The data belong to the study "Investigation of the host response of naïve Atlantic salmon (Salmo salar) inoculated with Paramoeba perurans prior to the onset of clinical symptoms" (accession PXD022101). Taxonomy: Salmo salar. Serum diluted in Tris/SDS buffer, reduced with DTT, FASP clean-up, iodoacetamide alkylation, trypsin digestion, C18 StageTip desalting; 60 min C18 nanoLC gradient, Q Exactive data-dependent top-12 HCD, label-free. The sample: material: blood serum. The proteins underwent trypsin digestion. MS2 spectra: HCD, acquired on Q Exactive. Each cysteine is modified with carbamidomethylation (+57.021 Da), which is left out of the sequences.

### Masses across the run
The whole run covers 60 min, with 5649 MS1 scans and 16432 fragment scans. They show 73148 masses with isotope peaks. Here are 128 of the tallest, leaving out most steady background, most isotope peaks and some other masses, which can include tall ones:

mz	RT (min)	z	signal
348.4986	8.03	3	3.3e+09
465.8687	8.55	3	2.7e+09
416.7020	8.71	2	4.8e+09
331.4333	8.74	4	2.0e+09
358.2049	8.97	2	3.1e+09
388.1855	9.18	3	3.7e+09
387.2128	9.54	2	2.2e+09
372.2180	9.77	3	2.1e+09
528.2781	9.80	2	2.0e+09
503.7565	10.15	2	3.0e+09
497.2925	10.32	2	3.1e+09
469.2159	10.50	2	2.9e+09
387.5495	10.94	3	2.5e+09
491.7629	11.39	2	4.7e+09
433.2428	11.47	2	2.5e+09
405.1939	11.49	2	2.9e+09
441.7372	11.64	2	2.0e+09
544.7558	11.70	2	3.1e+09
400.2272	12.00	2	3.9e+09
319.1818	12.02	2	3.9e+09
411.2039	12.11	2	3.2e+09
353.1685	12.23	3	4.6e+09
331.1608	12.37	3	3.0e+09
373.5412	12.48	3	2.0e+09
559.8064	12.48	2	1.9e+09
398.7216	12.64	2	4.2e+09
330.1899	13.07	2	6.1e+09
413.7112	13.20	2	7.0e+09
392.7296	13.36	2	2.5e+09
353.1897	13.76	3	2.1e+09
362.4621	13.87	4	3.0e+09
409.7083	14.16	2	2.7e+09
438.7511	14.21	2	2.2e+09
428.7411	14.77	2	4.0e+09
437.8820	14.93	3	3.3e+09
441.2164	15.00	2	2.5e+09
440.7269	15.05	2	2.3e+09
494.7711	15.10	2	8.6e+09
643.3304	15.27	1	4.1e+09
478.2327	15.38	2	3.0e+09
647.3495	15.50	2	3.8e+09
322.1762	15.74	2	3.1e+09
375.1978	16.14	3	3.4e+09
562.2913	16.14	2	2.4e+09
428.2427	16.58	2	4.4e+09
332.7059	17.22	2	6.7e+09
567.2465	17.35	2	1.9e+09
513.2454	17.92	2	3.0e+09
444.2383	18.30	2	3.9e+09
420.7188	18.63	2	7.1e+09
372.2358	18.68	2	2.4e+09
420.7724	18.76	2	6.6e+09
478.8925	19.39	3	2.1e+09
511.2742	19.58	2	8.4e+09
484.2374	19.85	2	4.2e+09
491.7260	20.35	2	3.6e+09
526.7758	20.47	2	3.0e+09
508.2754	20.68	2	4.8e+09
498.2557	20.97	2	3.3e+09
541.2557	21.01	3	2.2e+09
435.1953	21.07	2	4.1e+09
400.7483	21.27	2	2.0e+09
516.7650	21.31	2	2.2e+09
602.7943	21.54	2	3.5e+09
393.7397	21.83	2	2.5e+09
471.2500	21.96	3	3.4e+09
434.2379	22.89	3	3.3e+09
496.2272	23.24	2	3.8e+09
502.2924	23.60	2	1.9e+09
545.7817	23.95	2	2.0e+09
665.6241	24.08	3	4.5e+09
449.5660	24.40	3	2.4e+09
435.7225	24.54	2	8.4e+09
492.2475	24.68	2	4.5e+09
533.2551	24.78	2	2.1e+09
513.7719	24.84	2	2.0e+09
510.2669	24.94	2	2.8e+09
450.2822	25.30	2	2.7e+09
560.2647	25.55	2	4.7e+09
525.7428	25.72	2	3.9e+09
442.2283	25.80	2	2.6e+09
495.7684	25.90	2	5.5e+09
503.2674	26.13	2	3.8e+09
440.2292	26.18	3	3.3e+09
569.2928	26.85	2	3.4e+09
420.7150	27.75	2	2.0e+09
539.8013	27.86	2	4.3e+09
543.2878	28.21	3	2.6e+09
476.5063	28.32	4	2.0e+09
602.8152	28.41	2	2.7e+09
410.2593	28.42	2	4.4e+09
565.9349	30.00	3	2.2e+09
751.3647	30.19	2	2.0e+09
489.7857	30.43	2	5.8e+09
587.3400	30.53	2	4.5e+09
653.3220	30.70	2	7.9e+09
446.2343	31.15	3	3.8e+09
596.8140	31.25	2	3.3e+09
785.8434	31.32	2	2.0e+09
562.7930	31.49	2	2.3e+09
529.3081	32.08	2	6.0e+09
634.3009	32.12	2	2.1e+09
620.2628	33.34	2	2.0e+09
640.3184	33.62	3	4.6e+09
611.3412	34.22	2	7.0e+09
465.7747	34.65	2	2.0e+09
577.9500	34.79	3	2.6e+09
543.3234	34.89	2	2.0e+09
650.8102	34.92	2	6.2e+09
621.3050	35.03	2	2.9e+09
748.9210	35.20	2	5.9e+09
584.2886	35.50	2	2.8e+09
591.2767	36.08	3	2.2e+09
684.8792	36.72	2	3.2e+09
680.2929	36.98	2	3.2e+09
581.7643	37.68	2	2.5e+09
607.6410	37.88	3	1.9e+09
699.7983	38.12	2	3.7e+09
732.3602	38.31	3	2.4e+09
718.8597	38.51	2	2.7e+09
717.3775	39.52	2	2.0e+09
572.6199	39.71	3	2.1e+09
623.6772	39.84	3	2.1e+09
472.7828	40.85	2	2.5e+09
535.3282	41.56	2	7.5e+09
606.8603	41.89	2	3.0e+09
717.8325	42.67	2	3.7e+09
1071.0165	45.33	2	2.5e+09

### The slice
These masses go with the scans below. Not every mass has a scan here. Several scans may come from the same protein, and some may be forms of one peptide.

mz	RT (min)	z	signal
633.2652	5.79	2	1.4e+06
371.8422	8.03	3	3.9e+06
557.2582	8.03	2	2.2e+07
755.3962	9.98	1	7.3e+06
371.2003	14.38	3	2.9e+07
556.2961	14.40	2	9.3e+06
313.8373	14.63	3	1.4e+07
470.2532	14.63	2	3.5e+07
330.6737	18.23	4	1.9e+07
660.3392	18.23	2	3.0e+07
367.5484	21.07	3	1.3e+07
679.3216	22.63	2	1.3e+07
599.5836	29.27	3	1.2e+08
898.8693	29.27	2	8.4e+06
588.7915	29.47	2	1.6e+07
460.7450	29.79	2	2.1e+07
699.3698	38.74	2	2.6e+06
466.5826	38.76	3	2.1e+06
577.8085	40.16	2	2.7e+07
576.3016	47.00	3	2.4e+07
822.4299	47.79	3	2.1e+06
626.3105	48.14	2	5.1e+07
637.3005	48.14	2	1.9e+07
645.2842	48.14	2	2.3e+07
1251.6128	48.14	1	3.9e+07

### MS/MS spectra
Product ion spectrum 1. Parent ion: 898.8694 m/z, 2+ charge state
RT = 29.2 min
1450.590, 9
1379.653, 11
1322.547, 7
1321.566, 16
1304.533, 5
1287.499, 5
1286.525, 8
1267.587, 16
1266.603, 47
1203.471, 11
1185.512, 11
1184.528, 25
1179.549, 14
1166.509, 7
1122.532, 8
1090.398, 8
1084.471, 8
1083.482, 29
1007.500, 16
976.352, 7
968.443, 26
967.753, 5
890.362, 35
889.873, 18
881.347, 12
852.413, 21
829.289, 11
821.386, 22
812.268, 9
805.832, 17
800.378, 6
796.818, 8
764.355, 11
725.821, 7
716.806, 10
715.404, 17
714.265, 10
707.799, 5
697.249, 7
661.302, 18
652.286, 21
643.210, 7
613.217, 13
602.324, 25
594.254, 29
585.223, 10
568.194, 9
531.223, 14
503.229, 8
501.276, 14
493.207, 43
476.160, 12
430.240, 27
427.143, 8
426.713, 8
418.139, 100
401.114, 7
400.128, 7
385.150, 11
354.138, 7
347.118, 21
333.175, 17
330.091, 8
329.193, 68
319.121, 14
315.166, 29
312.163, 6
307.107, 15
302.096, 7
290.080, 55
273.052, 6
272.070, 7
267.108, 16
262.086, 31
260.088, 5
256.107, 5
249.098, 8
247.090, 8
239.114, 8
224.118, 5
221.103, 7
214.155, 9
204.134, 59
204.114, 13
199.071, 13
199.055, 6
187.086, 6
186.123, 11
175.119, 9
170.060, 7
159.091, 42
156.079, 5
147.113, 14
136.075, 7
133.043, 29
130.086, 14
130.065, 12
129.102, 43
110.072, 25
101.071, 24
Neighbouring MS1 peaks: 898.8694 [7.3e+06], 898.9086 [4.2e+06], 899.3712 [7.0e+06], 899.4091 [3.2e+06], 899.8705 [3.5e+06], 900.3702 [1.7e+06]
Interpreted peaks:
| m/z | ion |
|---|---|
| 147.113 | y1+ |
| 204.134 | y2+ |
| 333.175 | y3+ |
| 493.207 | y4+ |
| 594.254 | y5+ |
| 764.355 | y7+ |
| 821.386 | y8+ |
| 968.443 | y9+ |
| 1083.482 | y10+ |
| 1184.528 | y11+ |
| 1321.566 | y12+ |
| 661.302 | y12++ |
| 725.821 | y13++ |
| 805.832 | y14++ |
| 347.118 | b2+ |
| 476.160 | b3+ |
| 613.217 | b4+ |
| 714.265 | b5+ |
| 829.289 | b6+ |
| 976.352 | b7+ |
| 1090.398 | b9+ |
| 1203.471 | b10+ |
| 1304.533 | b11+ |
| 129.102 | y1-H2O+ |
| 130.086 | y1-NH3+ |
| 186.123 | y2-H2O+ |
| 315.166 | y3-H2O+ |
| 1166.509 | y11-H2O+ |
| 652.286 | y12-H2O++ |
| 716.806 | y13-H2O++ |
| 796.818 | y14-H2O++ |
| 1286.525 | b11-H2O+ |
| 319.121 | a2+ |
| 585.223 | a4+ |
| 889.873 | p-H2O++ |
| 890.362 | p-NH3++ |
| 221.103 | HT-H2O internal |
| 239.114 | HT internal |
| 249.098 | EH-H2O internal |
| 262.086 | TC internal |
| 267.108 | EH internal |
| 354.138 | HTD internal |
| 110.072 | imm. H |
| 133.043 | imm. C(cam) |
| 159.091 | imm. W |
Candidate sequences:
- WCEHTDFGGLTCEGK	firm
Protein: Properdin (LOC106566833, A0A1S3LII4)
Another precursor seems to contribute: CEQISGDYELTATPGR, charge 2, m/z 898.91; its peaks: y1+ 175.119, b2+ 290.080, y3+ 329.193, b3+ 418.139, y4+ 430.240, y5+ 501.276, b4+ 531.223, y6+ 602.324, y7+ 715.404

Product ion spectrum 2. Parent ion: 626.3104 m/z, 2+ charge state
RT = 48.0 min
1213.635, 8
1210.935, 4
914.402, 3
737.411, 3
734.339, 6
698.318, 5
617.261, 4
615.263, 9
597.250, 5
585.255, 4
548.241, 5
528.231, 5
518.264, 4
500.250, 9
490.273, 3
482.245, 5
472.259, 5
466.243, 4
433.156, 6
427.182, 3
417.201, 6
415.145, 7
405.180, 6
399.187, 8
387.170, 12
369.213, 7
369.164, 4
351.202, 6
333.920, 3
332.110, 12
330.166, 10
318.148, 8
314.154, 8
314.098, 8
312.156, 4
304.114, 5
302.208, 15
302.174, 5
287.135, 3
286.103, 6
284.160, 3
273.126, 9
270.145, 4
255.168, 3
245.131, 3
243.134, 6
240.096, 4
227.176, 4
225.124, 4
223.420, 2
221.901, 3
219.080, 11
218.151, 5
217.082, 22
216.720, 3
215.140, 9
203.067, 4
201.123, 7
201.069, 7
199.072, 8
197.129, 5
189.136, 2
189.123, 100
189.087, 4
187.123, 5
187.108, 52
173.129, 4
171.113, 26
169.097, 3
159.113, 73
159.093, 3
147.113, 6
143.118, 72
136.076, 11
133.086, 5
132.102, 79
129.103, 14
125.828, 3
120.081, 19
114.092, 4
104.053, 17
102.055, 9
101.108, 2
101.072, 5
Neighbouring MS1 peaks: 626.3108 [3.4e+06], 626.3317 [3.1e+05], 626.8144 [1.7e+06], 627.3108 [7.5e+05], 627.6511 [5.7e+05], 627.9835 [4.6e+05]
Interpreted peaks:
| m/z | ion |
|---|---|
| 132.102 | y1+ |
| 189.123 | y2+ |
| 302.208 | y3+ |
| 187.108 | b2+ |
| 318.148 | b3+ |
| 405.180 | b4+ |
| 518.264 | b5+ |
| 734.339 | b7+ |
| 114.092 | y1-H2O+ |
| 171.113 | y2-H2O+ |
| 169.097 | b2-H2O+ |
| 387.170 | b4-H2O+ |
| 500.250 | b5-H2O+ |
| 159.113 | a2+ |
| 490.273 | a5+ |
| 173.129 | SL-CO internal |
| 189.087 | TD-CO internal |
| 197.129 | LT-H2O internal |
| 199.072 | TD-H2O internal |
| 201.069 | MS-H2O internal |
| 201.123 | SL internal |
| 203.067 | DS internal |
| 215.140 | LT internal |
| 217.082 | TD internal |
| 219.080 | MS internal |
| 225.124 | EL-H2O internal |
| 243.134 | EL internal |
| 284.160 | SLT-H2O internal |
| 286.103 | TDS-H2O internal |
| 302.174 | SLT internal |
| 304.114 | TDS internal |
| 312.156 | LTD-H2O internal |
| 314.098 | DSE-H2O internal |
| 330.166 | LTD internal |
| 332.110 | DSE internal |
| 417.201 | SLTD internal |
| 433.156 | TDSE internal |
| 102.055 | imm. E |
| 104.053 | imm. M |
Candidate sequences:
- SVMSLTDSELGL	firm
Protein: Leucine-rich alpha-2-glycoprotein isoform X1 (LOC106571173, A0A1S3M888)

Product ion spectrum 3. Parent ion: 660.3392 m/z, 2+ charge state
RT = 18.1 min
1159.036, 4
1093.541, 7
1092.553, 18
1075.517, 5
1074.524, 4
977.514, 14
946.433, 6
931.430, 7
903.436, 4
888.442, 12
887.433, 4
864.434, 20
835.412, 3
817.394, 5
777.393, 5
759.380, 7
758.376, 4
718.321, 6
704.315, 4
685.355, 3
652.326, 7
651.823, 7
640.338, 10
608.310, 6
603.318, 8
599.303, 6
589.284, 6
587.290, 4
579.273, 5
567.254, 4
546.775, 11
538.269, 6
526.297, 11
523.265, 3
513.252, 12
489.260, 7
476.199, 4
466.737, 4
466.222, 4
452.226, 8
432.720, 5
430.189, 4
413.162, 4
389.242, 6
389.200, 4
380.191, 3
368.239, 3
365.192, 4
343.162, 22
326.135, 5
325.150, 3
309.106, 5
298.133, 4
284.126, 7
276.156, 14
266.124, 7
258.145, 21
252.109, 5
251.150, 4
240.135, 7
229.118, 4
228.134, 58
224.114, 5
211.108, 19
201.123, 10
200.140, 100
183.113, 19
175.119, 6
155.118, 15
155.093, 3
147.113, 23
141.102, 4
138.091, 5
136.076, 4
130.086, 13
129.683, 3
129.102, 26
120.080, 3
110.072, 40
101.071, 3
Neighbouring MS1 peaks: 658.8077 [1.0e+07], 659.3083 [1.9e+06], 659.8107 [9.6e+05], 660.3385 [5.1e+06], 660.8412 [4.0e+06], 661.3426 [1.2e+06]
Interpreted peaks:
| m/z | ion |
|---|---|
| 147.113 | y1+ |
| 276.156 | y2+ |
| 389.242 | y3+ |
| 526.297 | y4+ |
| 640.338 | y5+ |
| 777.393 | y6+ |
| 389.200 | y6++ |
| 864.434 | y7+ |
| 432.720 | y7++ |
| 977.514 | y8+ |
| 489.260 | y8++ |
| 1092.553 | y9+ |
| 546.775 | y9++ |
| 603.318 | y10++ |
| 228.134 | b2+ |
| 343.162 | b3+ |
| 931.430 | b8+ |
| 466.222 | b8++ |
| 587.290 | b10++ |
| 129.102 | y1-H2O+ |
| 130.086 | y1-NH3+ |
| 258.145 | y2-H2O+ |
| 759.380 | y6-H2O+ |
| 380.191 | y6-H2O++ |
| 1074.524 | y9-H2O+ |
| 1075.517 | y9-NH3+ |
| 538.269 | y9-NH3++ |
| 211.108 | b2-NH3+ |
| 325.150 | b3-H2O+ |
| 326.135 | b3-NH3+ |
| 200.140 | a2+ |
| 651.823 | p-NH3++ |
| 183.113 | LS-H2O internal |
| 201.123 | LS internal |
| 224.114 | HN-CO internal |
| 229.118 | LD internal |
| 251.150 | HL internal |
| 252.109 | HN internal |
| 365.192 | NHL internal |
| 452.226 | LSHN internal |
| 476.199 | SHNH internal |
| 110.072 | imm. H |
| 652.326 | p-NH3++ isotope |
Candidate sequences:
- NLDLSHNHLEK	firm
Protein: Leucine-rich alpha-2-glycoprotein isoform X1 (LOC106571173, A0A1S3M888)

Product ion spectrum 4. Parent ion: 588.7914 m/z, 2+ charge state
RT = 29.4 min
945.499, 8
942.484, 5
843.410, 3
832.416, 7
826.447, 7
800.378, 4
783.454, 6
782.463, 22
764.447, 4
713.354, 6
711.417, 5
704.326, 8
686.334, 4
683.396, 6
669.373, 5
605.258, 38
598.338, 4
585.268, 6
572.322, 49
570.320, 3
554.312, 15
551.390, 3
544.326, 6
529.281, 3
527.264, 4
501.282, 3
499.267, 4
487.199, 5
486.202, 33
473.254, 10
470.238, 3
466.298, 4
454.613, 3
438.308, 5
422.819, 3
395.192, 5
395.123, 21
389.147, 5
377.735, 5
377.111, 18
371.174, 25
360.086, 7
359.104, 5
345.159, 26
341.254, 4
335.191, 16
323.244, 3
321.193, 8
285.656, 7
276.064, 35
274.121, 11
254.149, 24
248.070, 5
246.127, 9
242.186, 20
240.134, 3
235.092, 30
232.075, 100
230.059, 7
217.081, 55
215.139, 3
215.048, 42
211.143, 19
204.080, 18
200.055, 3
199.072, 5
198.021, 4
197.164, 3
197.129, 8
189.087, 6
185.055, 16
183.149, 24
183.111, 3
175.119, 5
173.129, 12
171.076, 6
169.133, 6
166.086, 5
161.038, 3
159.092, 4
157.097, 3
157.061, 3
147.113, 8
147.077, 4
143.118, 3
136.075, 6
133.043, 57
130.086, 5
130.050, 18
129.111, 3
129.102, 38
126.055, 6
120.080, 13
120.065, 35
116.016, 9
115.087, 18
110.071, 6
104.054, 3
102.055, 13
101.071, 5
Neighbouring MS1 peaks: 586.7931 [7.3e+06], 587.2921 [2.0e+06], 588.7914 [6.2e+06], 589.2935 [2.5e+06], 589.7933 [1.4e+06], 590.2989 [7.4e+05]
Interpreted peaks:
| m/z | ion |
|---|---|
| 120.065 | y1+ |
| 235.092 | y2+ |
| 395.123 | y3+ |
| 605.258 | y5+ |
| 704.326 | y6+ |
| 832.416 | y7+ |
| 945.499 | y8+ |
| 232.075 | b2+ |
| 345.159 | b3+ |
| 473.254 | b4+ |
| 572.322 | b5+ |
| 669.373 | b6+ |
| 335.191 | b6++ |
| 782.463 | b7+ |
| 942.484 | b8+ |
| 102.055 | y1-H2O+ |
| 217.081 | y2-H2O+ |
| 377.111 | y3-H2O+ |
| 554.312 | b5-H2O+ |
| 764.447 | b7-H2O+ |
| 204.080 | a2+ |
| 544.326 | a5+ |
| 169.133 | VP-CO internal |
| 183.149 | PL-CO internal |
| 197.129 | VP internal |
| 211.143 | PL internal |
| 242.186 | IK internal |
| 246.127 | CI-CO internal |
| 248.070 | CD-CO internal |
| 274.121 | CI internal |
| 276.064 | CD internal |
| 341.254 | IKV internal |
| 371.174 | PLC internal |
| 389.147 | LCD internal |
| 438.308 | IKVP internal |
| 486.202 | PLCD internal |
| 501.282 | CIKV internal |
| 133.043 | imm. C(cam) |
Candidate sequences:
- ACIKVPLCDT	firm
Protein: Properdin (LOC106566833, A0A1S3LII4)

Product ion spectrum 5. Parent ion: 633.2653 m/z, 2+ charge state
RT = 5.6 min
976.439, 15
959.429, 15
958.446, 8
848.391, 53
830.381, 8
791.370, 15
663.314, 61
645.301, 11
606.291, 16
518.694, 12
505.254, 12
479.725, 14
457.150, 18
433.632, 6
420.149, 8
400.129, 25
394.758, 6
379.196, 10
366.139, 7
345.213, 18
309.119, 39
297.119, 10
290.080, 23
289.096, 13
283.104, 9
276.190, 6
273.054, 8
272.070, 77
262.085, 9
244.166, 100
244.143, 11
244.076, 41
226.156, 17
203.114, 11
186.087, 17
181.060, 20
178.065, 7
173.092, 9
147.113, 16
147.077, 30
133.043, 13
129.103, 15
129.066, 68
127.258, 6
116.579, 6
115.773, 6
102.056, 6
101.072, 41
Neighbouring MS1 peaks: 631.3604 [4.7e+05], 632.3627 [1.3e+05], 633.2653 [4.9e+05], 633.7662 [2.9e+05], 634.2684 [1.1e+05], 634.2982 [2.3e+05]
Interpreted peaks:
| m/z | ion |
|---|---|
| 147.113 | y1+ |
| 244.166 | y2+ |
| 345.213 | y3+ |
| 606.291 | y5+ |
| 663.314 | y6+ |
| 791.370 | y7+ |
| 848.391 | y8+ |
| 290.080 | b2+ |
| 129.103 | y1-H2O+ |
| 226.156 | y2-H2O+ |
| 645.301 | y6-H2O+ |
| 830.381 | y8-H2O+ |
| 958.446 | y9-H2O+ |
| 959.429 | y9-NH3+ |
| 479.725 | y9-H2O++ |
| 272.070 | b2-H2O+ |
| 400.129 | b3-H2O+ |
| 457.150 | b4-H2O+ |
| 102.056 | a1+ |
| 262.085 | a2+ |
| 186.087 | QG internal |
| 289.096 | CQ internal |
| 101.072 | imm. Q |
| 133.043 | imm. C(cam) |
Candidate sequences:
- ECQGQGTCTPK	firm
Protein: Properdin (LOC106566833, A0A1S3LII4)

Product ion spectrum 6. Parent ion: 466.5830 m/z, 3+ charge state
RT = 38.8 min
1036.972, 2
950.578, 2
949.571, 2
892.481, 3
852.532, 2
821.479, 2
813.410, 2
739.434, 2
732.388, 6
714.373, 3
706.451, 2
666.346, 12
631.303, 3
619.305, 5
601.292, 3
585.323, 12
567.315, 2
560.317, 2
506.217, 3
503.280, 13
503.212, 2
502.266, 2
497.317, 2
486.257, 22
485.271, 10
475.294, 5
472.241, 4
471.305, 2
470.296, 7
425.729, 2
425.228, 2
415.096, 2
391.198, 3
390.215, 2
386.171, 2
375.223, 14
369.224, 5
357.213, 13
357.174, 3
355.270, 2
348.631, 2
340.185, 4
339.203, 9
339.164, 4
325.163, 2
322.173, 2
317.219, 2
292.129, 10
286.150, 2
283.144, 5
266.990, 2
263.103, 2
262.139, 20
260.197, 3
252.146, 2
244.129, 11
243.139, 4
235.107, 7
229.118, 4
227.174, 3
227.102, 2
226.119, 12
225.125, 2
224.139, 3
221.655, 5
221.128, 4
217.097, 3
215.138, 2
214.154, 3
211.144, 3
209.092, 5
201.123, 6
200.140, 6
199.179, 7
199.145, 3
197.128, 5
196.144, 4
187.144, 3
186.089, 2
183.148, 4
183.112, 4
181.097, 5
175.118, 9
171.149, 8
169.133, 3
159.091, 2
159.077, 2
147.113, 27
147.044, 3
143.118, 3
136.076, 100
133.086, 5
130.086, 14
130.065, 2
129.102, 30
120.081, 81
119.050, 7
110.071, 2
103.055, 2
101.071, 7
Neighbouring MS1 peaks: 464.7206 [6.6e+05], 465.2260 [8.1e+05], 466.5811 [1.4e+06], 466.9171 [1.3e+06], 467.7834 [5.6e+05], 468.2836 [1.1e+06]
Interpreted peaks:
| m/z | ion |
|---|---|
| 147.113 | y1+ |
| 262.139 | y2+ |
| 375.223 | y3+ |
| 503.280 | y4+ |
| 252.146 | y4++ |
| 666.346 | y5+ |
| 813.410 | y6+ |
| 244.129 | b2+ |
| 357.213 | b3+ |
| 470.296 | b4+ |
| 585.323 | b5+ |
| 732.388 | b6+ |
| 129.102 | y1-H2O+ |
| 130.086 | y1-NH3+ |
| 485.271 | y4-H2O+ |
| 486.257 | y4-NH3+ |
| 243.139 | y4-H2O++ |
| 325.163 | y5-NH3++ |
| 226.119 | b2-H2O+ |
| 227.102 | b2-NH3+ |
| 339.203 | b3-H2O+ |
| 340.185 | b3-NH3+ |
| 567.315 | b5-H2O+ |
| 199.179 | LI-CO internal |
| 201.123 | ID-CO internal |
| 227.174 | LI internal |
| 229.118 | ID internal |
| 235.107 | DF-CO internal |
| 263.103 | DF internal |
| 292.129 | YQ internal |
| 355.270 | KLI internal |
| 357.174 | QLD internal |
| 101.071 | imm. Q |
| 120.081 | imm. F |
| 136.076 | imm. Y |
Candidate sequences:
- DKLIDFYQLDK	firm
Protein: Complement C3 (LOC106569365, A0A1S3LZ12)

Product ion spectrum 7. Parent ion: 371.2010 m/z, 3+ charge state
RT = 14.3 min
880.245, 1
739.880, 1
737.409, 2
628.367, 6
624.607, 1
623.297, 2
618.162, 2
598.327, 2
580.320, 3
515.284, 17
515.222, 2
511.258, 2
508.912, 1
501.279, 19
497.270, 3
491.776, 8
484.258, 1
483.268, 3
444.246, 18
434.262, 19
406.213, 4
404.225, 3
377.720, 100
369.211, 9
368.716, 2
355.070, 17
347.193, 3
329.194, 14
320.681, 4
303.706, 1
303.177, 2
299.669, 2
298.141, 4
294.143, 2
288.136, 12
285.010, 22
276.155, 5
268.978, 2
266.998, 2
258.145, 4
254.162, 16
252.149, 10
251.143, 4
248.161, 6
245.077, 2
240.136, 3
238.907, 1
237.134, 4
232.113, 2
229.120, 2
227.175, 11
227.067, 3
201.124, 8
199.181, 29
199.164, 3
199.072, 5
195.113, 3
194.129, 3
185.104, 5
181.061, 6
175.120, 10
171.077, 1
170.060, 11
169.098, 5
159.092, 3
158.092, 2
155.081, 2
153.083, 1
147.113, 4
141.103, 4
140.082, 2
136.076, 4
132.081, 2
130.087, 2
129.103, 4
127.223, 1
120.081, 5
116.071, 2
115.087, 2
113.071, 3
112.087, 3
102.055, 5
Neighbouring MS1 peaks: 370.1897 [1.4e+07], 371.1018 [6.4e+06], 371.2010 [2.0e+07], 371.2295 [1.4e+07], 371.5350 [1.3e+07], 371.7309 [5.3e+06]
Interpreted peaks:
| m/z | ion |
|---|---|
| 175.120 | y1+ |
| 303.177 | y2+ |
| 404.225 | y3+ |
| 501.279 | y4+ |
| 251.143 | y4++ |
| 329.194 | y5++ |
| 377.720 | y6++ |
| 252.149 | y6+++ |
| 434.262 | y7++ |
| 491.776 | y8++ |
| 245.077 | b2+ |
| 158.092 | y1-NH3+ |
| 483.268 | y4-H2O+ |
| 320.681 | y5-NH3++ |
| 737.409 | y6-NH3+ |
| 368.716 | y6-H2O++ |
| 369.211 | y6-NH3++ |
| 227.067 | b2-H2O+ |
| 102.055 | a1+ |
| 580.320 | PRPTQ internal |
| 112.087 | imm. R-NH3 |
Candidate sequences:
- EDLPRPTQR	firm
Protein: Properdin (LOC106566833, A0A1S3LII4)

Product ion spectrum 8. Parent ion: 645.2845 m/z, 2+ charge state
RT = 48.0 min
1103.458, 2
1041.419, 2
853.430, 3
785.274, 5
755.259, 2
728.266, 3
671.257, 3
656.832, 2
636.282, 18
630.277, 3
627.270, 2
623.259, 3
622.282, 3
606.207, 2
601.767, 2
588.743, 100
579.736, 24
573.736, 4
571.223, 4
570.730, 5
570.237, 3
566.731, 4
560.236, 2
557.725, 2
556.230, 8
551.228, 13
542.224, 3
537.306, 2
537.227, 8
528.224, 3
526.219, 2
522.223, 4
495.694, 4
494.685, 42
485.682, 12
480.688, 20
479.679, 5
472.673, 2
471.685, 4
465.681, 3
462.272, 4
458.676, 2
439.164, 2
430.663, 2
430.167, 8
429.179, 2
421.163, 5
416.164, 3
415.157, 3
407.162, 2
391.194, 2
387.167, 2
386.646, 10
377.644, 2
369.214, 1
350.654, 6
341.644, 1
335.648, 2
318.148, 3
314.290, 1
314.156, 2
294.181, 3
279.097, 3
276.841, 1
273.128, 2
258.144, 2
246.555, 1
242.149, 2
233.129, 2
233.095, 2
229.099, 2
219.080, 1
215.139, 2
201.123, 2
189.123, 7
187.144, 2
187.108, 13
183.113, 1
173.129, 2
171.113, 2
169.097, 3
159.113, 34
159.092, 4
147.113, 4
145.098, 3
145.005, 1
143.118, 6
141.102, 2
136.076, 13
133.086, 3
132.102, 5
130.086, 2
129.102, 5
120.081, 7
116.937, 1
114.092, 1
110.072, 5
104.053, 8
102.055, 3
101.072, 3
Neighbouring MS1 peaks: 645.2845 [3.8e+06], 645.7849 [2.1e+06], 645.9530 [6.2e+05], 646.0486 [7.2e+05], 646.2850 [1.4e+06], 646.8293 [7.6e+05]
Against scan 2, this peptide measures about 37.95 Da heavier. The peaks in common include that scan's b2+, b3+, y1+ and y2+.
Interpreted peaks:
| m/z | ion |
|---|---|
| 132.102 | y1+ |
| 189.123 | y2+ |
| 556.230 | y5+ |
| 671.257 | y6+ |
| 1103.458 | y10+ |
| 187.108 | b2+ |
| 318.148 | b3+ |
| 114.092 | y1-H2O+ |
| 171.113 | y2-H2O+ |
| 169.097 | b2-H2O+ |
| 387.167 | b4-H2O+ |
| 159.113 | a2+ |
| 636.282 | p-H2O++ |
| 104.053 | imm. M |
Candidate sequences:
- SVMSLTDSELGL with a calcium ion in place of two protons (+37.947 Da) (unlocalised)	fair
Protein: Leucine-rich alpha-2-glycoprotein isoform X1 (LOC106571173, A0A1S3M888), if the peptide is right

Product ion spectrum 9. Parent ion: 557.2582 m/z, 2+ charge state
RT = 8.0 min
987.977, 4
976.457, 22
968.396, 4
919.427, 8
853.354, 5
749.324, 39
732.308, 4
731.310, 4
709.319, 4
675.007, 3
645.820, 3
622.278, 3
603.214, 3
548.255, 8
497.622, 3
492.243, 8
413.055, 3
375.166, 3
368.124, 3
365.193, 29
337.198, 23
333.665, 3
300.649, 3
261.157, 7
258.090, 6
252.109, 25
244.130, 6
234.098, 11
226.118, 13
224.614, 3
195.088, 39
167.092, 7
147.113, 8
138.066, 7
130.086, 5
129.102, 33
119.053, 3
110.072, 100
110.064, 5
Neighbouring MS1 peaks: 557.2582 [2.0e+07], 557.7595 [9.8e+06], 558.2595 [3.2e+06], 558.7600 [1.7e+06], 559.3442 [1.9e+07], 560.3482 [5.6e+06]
Interpreted peaks:
| m/z | ion |
|---|---|
| 147.113 | y1+ |
| 261.157 | y2+ |
| 492.243 | y5+ |
| 749.324 | y7+ |
| 375.166 | y7++ |
| 919.427 | y9+ |
| 976.457 | y10+ |
| 195.088 | b2+ |
| 252.109 | b3+ |
| 365.193 | b4+ |
| 622.278 | b6+ |
| 853.354 | b9+ |
| 129.102 | y1-H2O+ |
| 130.086 | y1-NH3+ |
| 244.130 | y2-NH3+ |
| 731.310 | y7-H2O+ |
| 234.098 | b3-H2O+ |
| 167.092 | a2+ |
| 337.198 | a4+ |
| 548.255 | p-H2O++ |
| 258.090 | PC internal |
| 110.072 | imm. H |
Candidate sequences:
- HGGLPCSGSNK	firm
Protein: Properdin (LOC106566833, A0A1S3LII4)

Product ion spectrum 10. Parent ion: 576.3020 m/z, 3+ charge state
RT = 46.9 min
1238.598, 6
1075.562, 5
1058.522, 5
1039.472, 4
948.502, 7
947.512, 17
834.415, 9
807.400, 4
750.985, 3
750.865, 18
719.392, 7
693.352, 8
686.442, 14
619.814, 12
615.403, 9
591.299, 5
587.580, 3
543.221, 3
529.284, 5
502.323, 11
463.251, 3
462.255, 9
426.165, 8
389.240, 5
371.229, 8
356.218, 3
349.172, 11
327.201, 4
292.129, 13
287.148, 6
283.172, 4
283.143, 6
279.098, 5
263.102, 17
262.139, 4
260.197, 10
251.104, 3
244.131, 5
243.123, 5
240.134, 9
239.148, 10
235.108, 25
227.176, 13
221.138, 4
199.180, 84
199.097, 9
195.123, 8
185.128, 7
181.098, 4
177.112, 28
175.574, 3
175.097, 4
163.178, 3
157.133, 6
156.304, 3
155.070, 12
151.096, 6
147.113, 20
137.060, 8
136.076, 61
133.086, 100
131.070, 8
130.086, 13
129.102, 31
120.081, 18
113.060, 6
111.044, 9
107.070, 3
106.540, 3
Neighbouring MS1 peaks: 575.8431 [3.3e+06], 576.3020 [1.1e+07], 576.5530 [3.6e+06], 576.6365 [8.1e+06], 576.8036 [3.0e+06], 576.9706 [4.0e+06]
Interpreted peaks:
| m/z | ion |
|---|---|
| 147.113 | y1+ |
| 262.139 | y2+ |
| 349.172 | y3+ |
| 462.255 | y4+ |
| 591.299 | y5+ |
| 719.392 | y6+ |
| 834.415 | y7+ |
| 947.512 | y8+ |
| 1075.562 | y9+ |
| 619.814 | y10++ |
| 693.352 | y11++ |
| 750.865 | y12++ |
| 807.400 | y13++ |
| 227.176 | b2+ |
| 129.102 | y1-H2O+ |
| 130.086 | y1-NH3+ |
| 244.131 | y2-H2O+ |
| 287.148 | y5-H2O++ |
| 529.284 | y9-H2O++ |
| 199.180 | a2+ |
| 235.108 | DF-CO internal |
| 263.102 | DF internal |
| 292.129 | YQ internal |
| 371.229 | KEL internal |
| 426.165 | DFY internal |
| 120.081 | imm. F |
| 136.076 | imm. Y |
Candidate sequences:
- LIDFYQLDKELSDK	firm
Protein: Complement C3 (LOC106569365, A0A1S3LZ12)

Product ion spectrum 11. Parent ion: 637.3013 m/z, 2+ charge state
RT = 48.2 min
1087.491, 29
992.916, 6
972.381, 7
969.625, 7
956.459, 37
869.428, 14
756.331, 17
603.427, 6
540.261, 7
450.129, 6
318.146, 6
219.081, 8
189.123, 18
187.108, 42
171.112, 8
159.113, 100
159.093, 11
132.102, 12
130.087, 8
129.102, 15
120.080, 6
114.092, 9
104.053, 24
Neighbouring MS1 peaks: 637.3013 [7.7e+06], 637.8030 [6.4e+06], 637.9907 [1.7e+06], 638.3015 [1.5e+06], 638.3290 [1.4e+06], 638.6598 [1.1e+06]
Compared with scan 2, this peptide measures about 21.98 Da heavier. Shared peaks include scan 2's b2+, b3+, y1+ and y2+.
Interpreted peaks:
| m/z | ion |
|---|---|
| 132.102 | y1+ |
| 189.123 | y2+ |
| 540.261 | y5+ |
| 756.331 | y7+ |
| 869.428 | y8+ |
| 956.459 | y9+ |
| 1087.491 | y10+ |
| 187.108 | b2+ |
| 318.146 | b3+ |
| 972.381 | b9+ |
| 114.092 | y1-H2O+ |
| 171.112 | y2-H2O+ |
| 159.113 | a2+ |
| 219.081 | MS internal |
| 104.053 | imm. M |
Candidate sequences:
- SVMSLTDSELGL and a sodium ion in place of a proton (+21.982 Da), position not fixed by the fragments	good
Protein: Leucine-rich alpha-2-glycoprotein isoform X1 (LOC106571173, A0A1S3M888)

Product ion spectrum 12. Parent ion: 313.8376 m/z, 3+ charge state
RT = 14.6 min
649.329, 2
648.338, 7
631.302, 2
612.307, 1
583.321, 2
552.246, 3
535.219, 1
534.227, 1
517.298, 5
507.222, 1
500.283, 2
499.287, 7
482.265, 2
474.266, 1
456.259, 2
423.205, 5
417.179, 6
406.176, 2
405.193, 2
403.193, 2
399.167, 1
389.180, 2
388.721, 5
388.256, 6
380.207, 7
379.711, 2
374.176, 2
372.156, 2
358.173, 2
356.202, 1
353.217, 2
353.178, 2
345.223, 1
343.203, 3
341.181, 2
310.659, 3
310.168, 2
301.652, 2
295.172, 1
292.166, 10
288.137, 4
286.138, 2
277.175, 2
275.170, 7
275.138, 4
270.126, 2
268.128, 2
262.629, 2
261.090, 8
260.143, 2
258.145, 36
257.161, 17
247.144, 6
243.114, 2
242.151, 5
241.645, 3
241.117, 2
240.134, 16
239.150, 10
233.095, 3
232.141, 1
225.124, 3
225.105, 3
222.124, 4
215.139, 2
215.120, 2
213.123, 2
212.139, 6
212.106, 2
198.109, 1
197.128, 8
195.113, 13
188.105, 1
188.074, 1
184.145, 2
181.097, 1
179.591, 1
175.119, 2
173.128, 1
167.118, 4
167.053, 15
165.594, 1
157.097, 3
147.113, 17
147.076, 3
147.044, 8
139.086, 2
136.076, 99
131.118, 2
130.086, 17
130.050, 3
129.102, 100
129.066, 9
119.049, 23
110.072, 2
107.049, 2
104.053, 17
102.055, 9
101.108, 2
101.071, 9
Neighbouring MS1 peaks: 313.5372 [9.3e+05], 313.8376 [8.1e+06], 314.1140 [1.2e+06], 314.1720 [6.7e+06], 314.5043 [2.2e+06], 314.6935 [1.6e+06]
Interpreted peaks:
| m/z | ion |
|---|---|
| 147.113 | y1+ |
| 275.170 | y2+ |
| 388.256 | y3+ |
| 517.298 | y4+ |
| 648.338 | y5+ |
| 388.721 | y6++ |
| 292.166 | b2+ |
| 423.205 | b3+ |
| 212.106 | b3++ |
| 552.246 | b4+ |
| 129.102 | y1-H2O+ |
| 130.086 | y1-NH3+ |
| 257.161 | y2-H2O+ |
| 258.145 | y2-NH3+ |
| 499.287 | y4-H2O+ |
| 379.711 | y6-H2O++ |
| 380.207 | y6-NH3++ |
| 275.138 | b2-NH3+ |
| 405.193 | b3-H2O+ |
| 406.176 | b3-NH3+ |
| 535.219 | b4-NH3+ |
| 233.095 | ME-CO internal |
| 242.151 | IQ internal |
| 260.143 | KM internal |
| 261.090 | ME internal |
| 374.176 | MEI internal |
| 101.071 | imm. Q |
| 101.108 | imm. K |
| 102.055 | imm. E |
| 104.053 | imm. M |
| 136.076 | imm. Y |
Candidate sequences:
- YKMEIQK	firm
Protein: Complement C3 (LOC106569365, A0A1S3LZ12)

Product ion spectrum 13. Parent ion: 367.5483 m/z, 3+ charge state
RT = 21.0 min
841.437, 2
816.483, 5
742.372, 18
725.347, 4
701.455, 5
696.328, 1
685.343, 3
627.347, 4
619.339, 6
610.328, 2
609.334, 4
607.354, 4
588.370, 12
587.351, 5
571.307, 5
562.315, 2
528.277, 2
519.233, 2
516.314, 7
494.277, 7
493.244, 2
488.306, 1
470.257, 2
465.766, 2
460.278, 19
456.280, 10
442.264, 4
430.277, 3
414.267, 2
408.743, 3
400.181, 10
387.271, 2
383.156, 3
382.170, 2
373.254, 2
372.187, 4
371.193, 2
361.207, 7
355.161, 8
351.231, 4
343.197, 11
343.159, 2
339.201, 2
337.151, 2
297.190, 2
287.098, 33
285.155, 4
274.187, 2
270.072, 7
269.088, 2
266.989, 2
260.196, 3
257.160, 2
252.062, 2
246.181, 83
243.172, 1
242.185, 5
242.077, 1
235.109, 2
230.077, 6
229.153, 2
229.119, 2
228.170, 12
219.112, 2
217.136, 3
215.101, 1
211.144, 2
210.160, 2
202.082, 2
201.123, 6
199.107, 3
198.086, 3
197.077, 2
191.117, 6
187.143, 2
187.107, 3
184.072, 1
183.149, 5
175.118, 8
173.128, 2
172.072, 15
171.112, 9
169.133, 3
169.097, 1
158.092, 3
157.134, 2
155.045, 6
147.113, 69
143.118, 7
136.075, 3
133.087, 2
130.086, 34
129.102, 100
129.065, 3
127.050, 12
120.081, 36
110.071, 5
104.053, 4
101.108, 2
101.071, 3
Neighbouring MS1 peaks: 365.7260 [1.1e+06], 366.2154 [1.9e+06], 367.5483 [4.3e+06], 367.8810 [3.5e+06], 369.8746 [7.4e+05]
Interpreted peaks:
| m/z | ion |
|---|---|
| 147.113 | y1+ |
| 246.181 | y2+ |
| 361.207 | y3+ |
| 460.278 | y4+ |
| 588.370 | y5+ |
| 701.455 | y6+ |
| 351.231 | y6++ |
| 816.483 | y7+ |
| 408.743 | y7++ |
| 465.766 | y8++ |
| 494.277 | y9++ |
| 171.112 | b2+ |
| 285.155 | b3+ |
| 400.181 | b4+ |
| 129.102 | y1-H2O+ |
| 130.086 | y1-NH3+ |
| 228.170 | y2-H2O+ |
| 229.153 | y2-NH3+ |
| 343.197 | y3-H2O+ |
| 442.264 | y4-H2O+ |
| 382.170 | b4-H2O+ |
| 383.156 | b4-NH3+ |
| 143.118 | a2+ |
| 257.160 | a3+ |
| 372.187 | a4+ |
| 172.072 | GN internal |
| 187.107 | VD-CO internal |
| 201.123 | DL-CO internal |
| 202.082 | ND-CO internal |
| 215.101 | VD internal |
| 229.119 | DL internal |
| 230.077 | ND internal |
| 242.185 | LK internal |
| 287.098 | GND internal |
| 343.159 | NDL internal |
| 456.280 | DLKV internal |
| 101.108 | imm. K |
Candidate sequences:
- LGNDLKVDVK	firm
Protein: Complement C3 (LOC106569365, A0A1S3LZ12)

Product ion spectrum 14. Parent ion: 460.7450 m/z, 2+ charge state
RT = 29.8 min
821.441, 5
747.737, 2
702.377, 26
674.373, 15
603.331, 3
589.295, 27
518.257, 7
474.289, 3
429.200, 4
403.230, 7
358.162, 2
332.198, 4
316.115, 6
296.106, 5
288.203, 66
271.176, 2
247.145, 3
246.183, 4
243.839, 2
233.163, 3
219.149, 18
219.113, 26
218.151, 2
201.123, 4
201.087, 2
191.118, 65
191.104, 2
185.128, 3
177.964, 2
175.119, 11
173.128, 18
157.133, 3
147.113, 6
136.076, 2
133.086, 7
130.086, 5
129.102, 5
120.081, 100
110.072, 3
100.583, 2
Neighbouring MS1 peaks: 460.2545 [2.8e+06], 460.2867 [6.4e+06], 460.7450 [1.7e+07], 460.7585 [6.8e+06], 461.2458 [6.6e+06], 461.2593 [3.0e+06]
Interpreted peaks:
| m/z | ion |
|---|---|
| 175.119 | y1+ |
| 288.203 | y2+ |
| 589.295 | y5+ |
| 702.377 | y6+ |
| 219.113 | b2+ |
| 332.198 | b3+ |
| 403.230 | b4+ |
| 518.257 | b5+ |
| 271.176 | y2-NH3+ |
| 191.118 | a2+ |
| 157.133 | LA-CO internal |
| 185.128 | LA internal |
| 120.081 | imm. F |
Candidate sequences:
- AFLADDIR	firm
Protein: Leucine-rich alpha-2-glycoprotein isoform X1 (LOC106571173, A0A1S3M888)
Another precursor seems to contribute: VFAEDLVK, charge 2, m/z 460.76; its peaks: y1+ 147.113, y2+ 246.183, b2+ 247.145, y4+ 474.289, y5+ 603.331, y6+ 674.373, y7+ 821.441

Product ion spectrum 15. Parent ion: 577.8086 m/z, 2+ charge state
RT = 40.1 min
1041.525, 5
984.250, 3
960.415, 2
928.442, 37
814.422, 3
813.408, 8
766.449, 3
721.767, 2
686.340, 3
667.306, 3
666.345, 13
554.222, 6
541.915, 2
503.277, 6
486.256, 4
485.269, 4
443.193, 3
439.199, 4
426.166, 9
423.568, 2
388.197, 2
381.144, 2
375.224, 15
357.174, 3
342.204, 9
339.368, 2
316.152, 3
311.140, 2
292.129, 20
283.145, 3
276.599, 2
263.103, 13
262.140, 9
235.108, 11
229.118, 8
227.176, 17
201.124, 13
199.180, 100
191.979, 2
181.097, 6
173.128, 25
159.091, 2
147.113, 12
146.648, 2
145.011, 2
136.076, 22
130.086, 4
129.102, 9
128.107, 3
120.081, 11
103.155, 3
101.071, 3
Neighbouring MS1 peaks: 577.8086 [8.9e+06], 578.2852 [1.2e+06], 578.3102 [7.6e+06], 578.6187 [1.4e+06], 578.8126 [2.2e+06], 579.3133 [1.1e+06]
Compared with scan 6, this peptide measures about 243.12 Da lighter. Shared peaks include scan 6's y1+, y2+, y3+, y4+, y5+ and y6+. Moved by the same mass: scan 6's b4+ to 227.176 (b2+ here), b5+ to 342.204 (b3+ here).
Interpreted peaks:
| m/z | ion |
|---|---|
| 147.113 | y1+ |
| 262.140 | y2+ |
| 375.224 | y3+ |
| 503.277 | y4+ |
| 666.345 | y5+ |
| 813.408 | y6+ |
| 928.442 | y7+ |
| 1041.525 | y8+ |
| 227.176 | b2+ |
| 342.204 | b3+ |
| 129.102 | y1-H2O+ |
| 130.086 | y1-NH3+ |
| 485.269 | y4-H2O+ |
| 486.256 | y4-NH3+ |
| 199.180 | a2+ |
| 201.124 | ID-CO internal |
| 229.118 | ID internal |
| 235.108 | DF-CO internal |
| 263.103 | DF internal |
| 283.145 | FY-CO internal |
| 292.129 | YQ internal |
| 311.140 | FY internal |
| 426.166 | DFY internal |
| 439.199 | FYQ internal |
| 554.222 | DFYQ internal |
| 101.071 | imm. Q |
| 120.081 | imm. F |
| 136.076 | imm. Y |
Candidate sequences:
- LIDFYQLDK	firm
Protein: Complement C3 (LOC106569365, A0A1S3LZ12)

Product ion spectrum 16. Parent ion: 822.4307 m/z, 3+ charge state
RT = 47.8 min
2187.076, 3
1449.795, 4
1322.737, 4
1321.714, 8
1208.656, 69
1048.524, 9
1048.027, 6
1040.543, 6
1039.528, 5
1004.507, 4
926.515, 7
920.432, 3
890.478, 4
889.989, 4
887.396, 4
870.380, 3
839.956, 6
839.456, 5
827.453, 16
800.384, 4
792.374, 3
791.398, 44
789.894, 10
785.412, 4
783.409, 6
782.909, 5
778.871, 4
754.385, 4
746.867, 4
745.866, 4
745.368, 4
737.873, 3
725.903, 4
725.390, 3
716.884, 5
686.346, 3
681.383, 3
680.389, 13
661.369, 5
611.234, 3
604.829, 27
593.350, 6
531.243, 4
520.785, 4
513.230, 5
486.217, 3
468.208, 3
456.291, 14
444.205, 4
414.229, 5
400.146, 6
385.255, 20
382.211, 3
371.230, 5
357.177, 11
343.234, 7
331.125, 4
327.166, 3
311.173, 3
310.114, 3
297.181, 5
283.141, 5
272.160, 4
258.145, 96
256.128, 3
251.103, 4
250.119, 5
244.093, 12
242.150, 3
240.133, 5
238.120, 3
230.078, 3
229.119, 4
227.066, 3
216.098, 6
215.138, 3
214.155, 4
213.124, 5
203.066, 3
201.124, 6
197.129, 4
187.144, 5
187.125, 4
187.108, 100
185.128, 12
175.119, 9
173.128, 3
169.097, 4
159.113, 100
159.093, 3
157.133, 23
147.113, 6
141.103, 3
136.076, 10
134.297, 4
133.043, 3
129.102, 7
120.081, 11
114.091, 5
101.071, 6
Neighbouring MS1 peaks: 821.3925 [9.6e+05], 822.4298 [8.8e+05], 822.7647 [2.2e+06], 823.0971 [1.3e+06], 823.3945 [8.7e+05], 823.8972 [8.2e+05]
Interpreted peaks:
| m/z | ion |
|---|---|
| 175.119 | y1+ |
| 385.255 | y3+ |
| 456.291 | y4+ |
| 593.350 | y5+ |
| 297.181 | y5++ |
| 680.389 | y6+ |
| 827.453 | y7+ |
| 414.229 | y7++ |
| 926.515 | y8+ |
| 520.785 | y9++ |
| 1208.656 | y11+ |
| 604.829 | y11++ |
| 1321.714 | y12+ |
| 661.369 | y12++ |
| 1449.795 | y13+ |
| 725.390 | y13++ |
| 782.909 | y14++ |
| 839.456 | y15++ |
| 889.989 | y16++ |
| 1004.507 | y18++ |
| 1048.027 | y19++ |
| 187.108 | b2+ |
| 258.145 | b3+ |
| 371.230 | b4+ |
| 716.884 | y13-NH3++ |
| 1039.528 | y19-NH3++ |
| 169.097 | b2-H2O+ |
| 240.133 | b3-H2O+ |
| 159.113 | a2+ |
| 343.234 | a4+ |
| 157.133 | AL-CO internal |
| 173.128 | LS-CO internal |
| 185.128 | AL internal |
| 187.144 | TL-CO internal |
| 197.129 | TL-H2O internal |
| 201.124 | LS internal |
| 203.066 | SD internal |
| 214.155 | QL-CO internal |
| 215.138 | TL internal |
| 216.098 | NT internal |
| 229.119 | LD internal |
| 230.078 | DN internal |
| 242.150 | QL internal |
| 244.093 | DQ internal |
| 272.160 | ALS internal |
| 283.141 | PAN internal |
| 331.125 | DNT internal |
| 357.177 | LDQ internal |
| 444.205 | DNTL internal |
| 101.071 | imm. Q |
| 120.081 | imm. F |
| 783.409 | y14++ isotope |
| 839.956 | y15++ isotope |
| 1048.524 | y19++ isotope |
Candidate sequences:
- SVALSDNTLDQLPANVFSHAPLR	firm
Protein: Leucine-rich alpha-2-glycoprotein isoform X1 (LOC106571173, A0A1S3M888)

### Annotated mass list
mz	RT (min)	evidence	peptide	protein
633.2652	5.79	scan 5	ECQGQGTCTPK	Properdin (A0A1S3LII4)
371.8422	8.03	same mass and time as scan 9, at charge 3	HGGLPCSGSNK	Properdin (A0A1S3LII4)
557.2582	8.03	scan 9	HGGLPCSGSNK	Properdin (A0A1S3LII4)
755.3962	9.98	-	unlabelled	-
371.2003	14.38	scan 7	EDLPRPTQR	Properdin (A0A1S3LII4)
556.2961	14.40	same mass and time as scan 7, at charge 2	EDLPRPTQR	Properdin (A0A1S3LII4)
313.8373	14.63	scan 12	YKMEIQK	Complement C3 (A0A1S3LZ12)
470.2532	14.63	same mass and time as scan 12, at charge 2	YKMEIQK	Complement C3 (A0A1S3LZ12)
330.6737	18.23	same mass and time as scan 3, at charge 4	NLDLSHNHLEK	Leucine-rich alpha-2-glycoprotein isoform X1 (A0A1S3M888)
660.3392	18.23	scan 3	NLDLSHNHLEK	Leucine-rich alpha-2-glycoprotein isoform X1 (A0A1S3M888)
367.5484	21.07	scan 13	LGNDLKVDVK	Complement C3 (A0A1S3LZ12)
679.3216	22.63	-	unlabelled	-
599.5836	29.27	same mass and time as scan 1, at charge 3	WCEHTDFGGLTCEGK	Properdin (A0A1S3LII4)
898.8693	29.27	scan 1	WCEHTDFGGLTCEGK	Properdin (A0A1S3LII4)
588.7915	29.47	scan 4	ACIKVPLCDT	Properdin (A0A1S3LII4)
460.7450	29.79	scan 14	AFLADDIR	Leucine-rich alpha-2-glycoprotein isoform X1 (A0A1S3M888)
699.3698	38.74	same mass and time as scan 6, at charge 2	DKLIDFYQLDK	Complement C3 (A0A1S3LZ12)
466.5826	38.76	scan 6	DKLIDFYQLDK	Complement C3 (A0A1S3LZ12)
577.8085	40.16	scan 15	LIDFYQLDK	Complement C3 (A0A1S3LZ12)
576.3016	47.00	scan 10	LIDFYQLDKELSDK	Complement C3 (A0A1S3LZ12)
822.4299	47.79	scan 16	SVALSDNTLDQLPANVFSHAPLR	Leucine-rich alpha-2-glycoprotein isoform X1 (A0A1S3M888)
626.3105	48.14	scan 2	SVMSLTDSELGL	Leucine-rich alpha-2-glycoprotein isoform X1 (A0A1S3M888)
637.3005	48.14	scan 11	SVMSLTDSELGL, carrying a sodium ion in place of a proton (+21.982 Da) at an undetermined site	Leucine-rich alpha-2-glycoprotein isoform X1 (A0A1S3M888)
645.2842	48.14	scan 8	SVMSLTDSELGL with a calcium ion in place of two protons (+37.947 Da); the site is not settled (uncertain)	Leucine-rich alpha-2-glycoprotein isoform X1 (A0A1S3M888), if the peptide is right
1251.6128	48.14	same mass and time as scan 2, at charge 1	SVMSLTDSELGL	Leucine-rich alpha-2-glycoprotein isoform X1 (A0A1S3M888)

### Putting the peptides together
- Scans 1, 4, 5, 7 and 9: 5 peptides of Properdin (LOC106566833, A0A1S3LII4). These scans cover residues 92-102, 203-211, 283-293, 340-354 and 438-447 of its 447 residues.
- Scans 2, 3, 11, 14 and 16: 4 peptides of Leucine-rich alpha-2-glycoprotein isoform X1 (LOC106571173, A0A1S3M888). These scans cover residues 152-174, 223-233, 352-359 and 370-381 of its 381 residues. Scan 8 may belong here too.
- Scans 6, 10, 12, 13 and 15: 5 peptides of Complement C3 (LOC106569365, A0A1S3LZ12). These scans cover residues 1413-1428, 1550-1556 and 1560-1569 of its 1642 residues.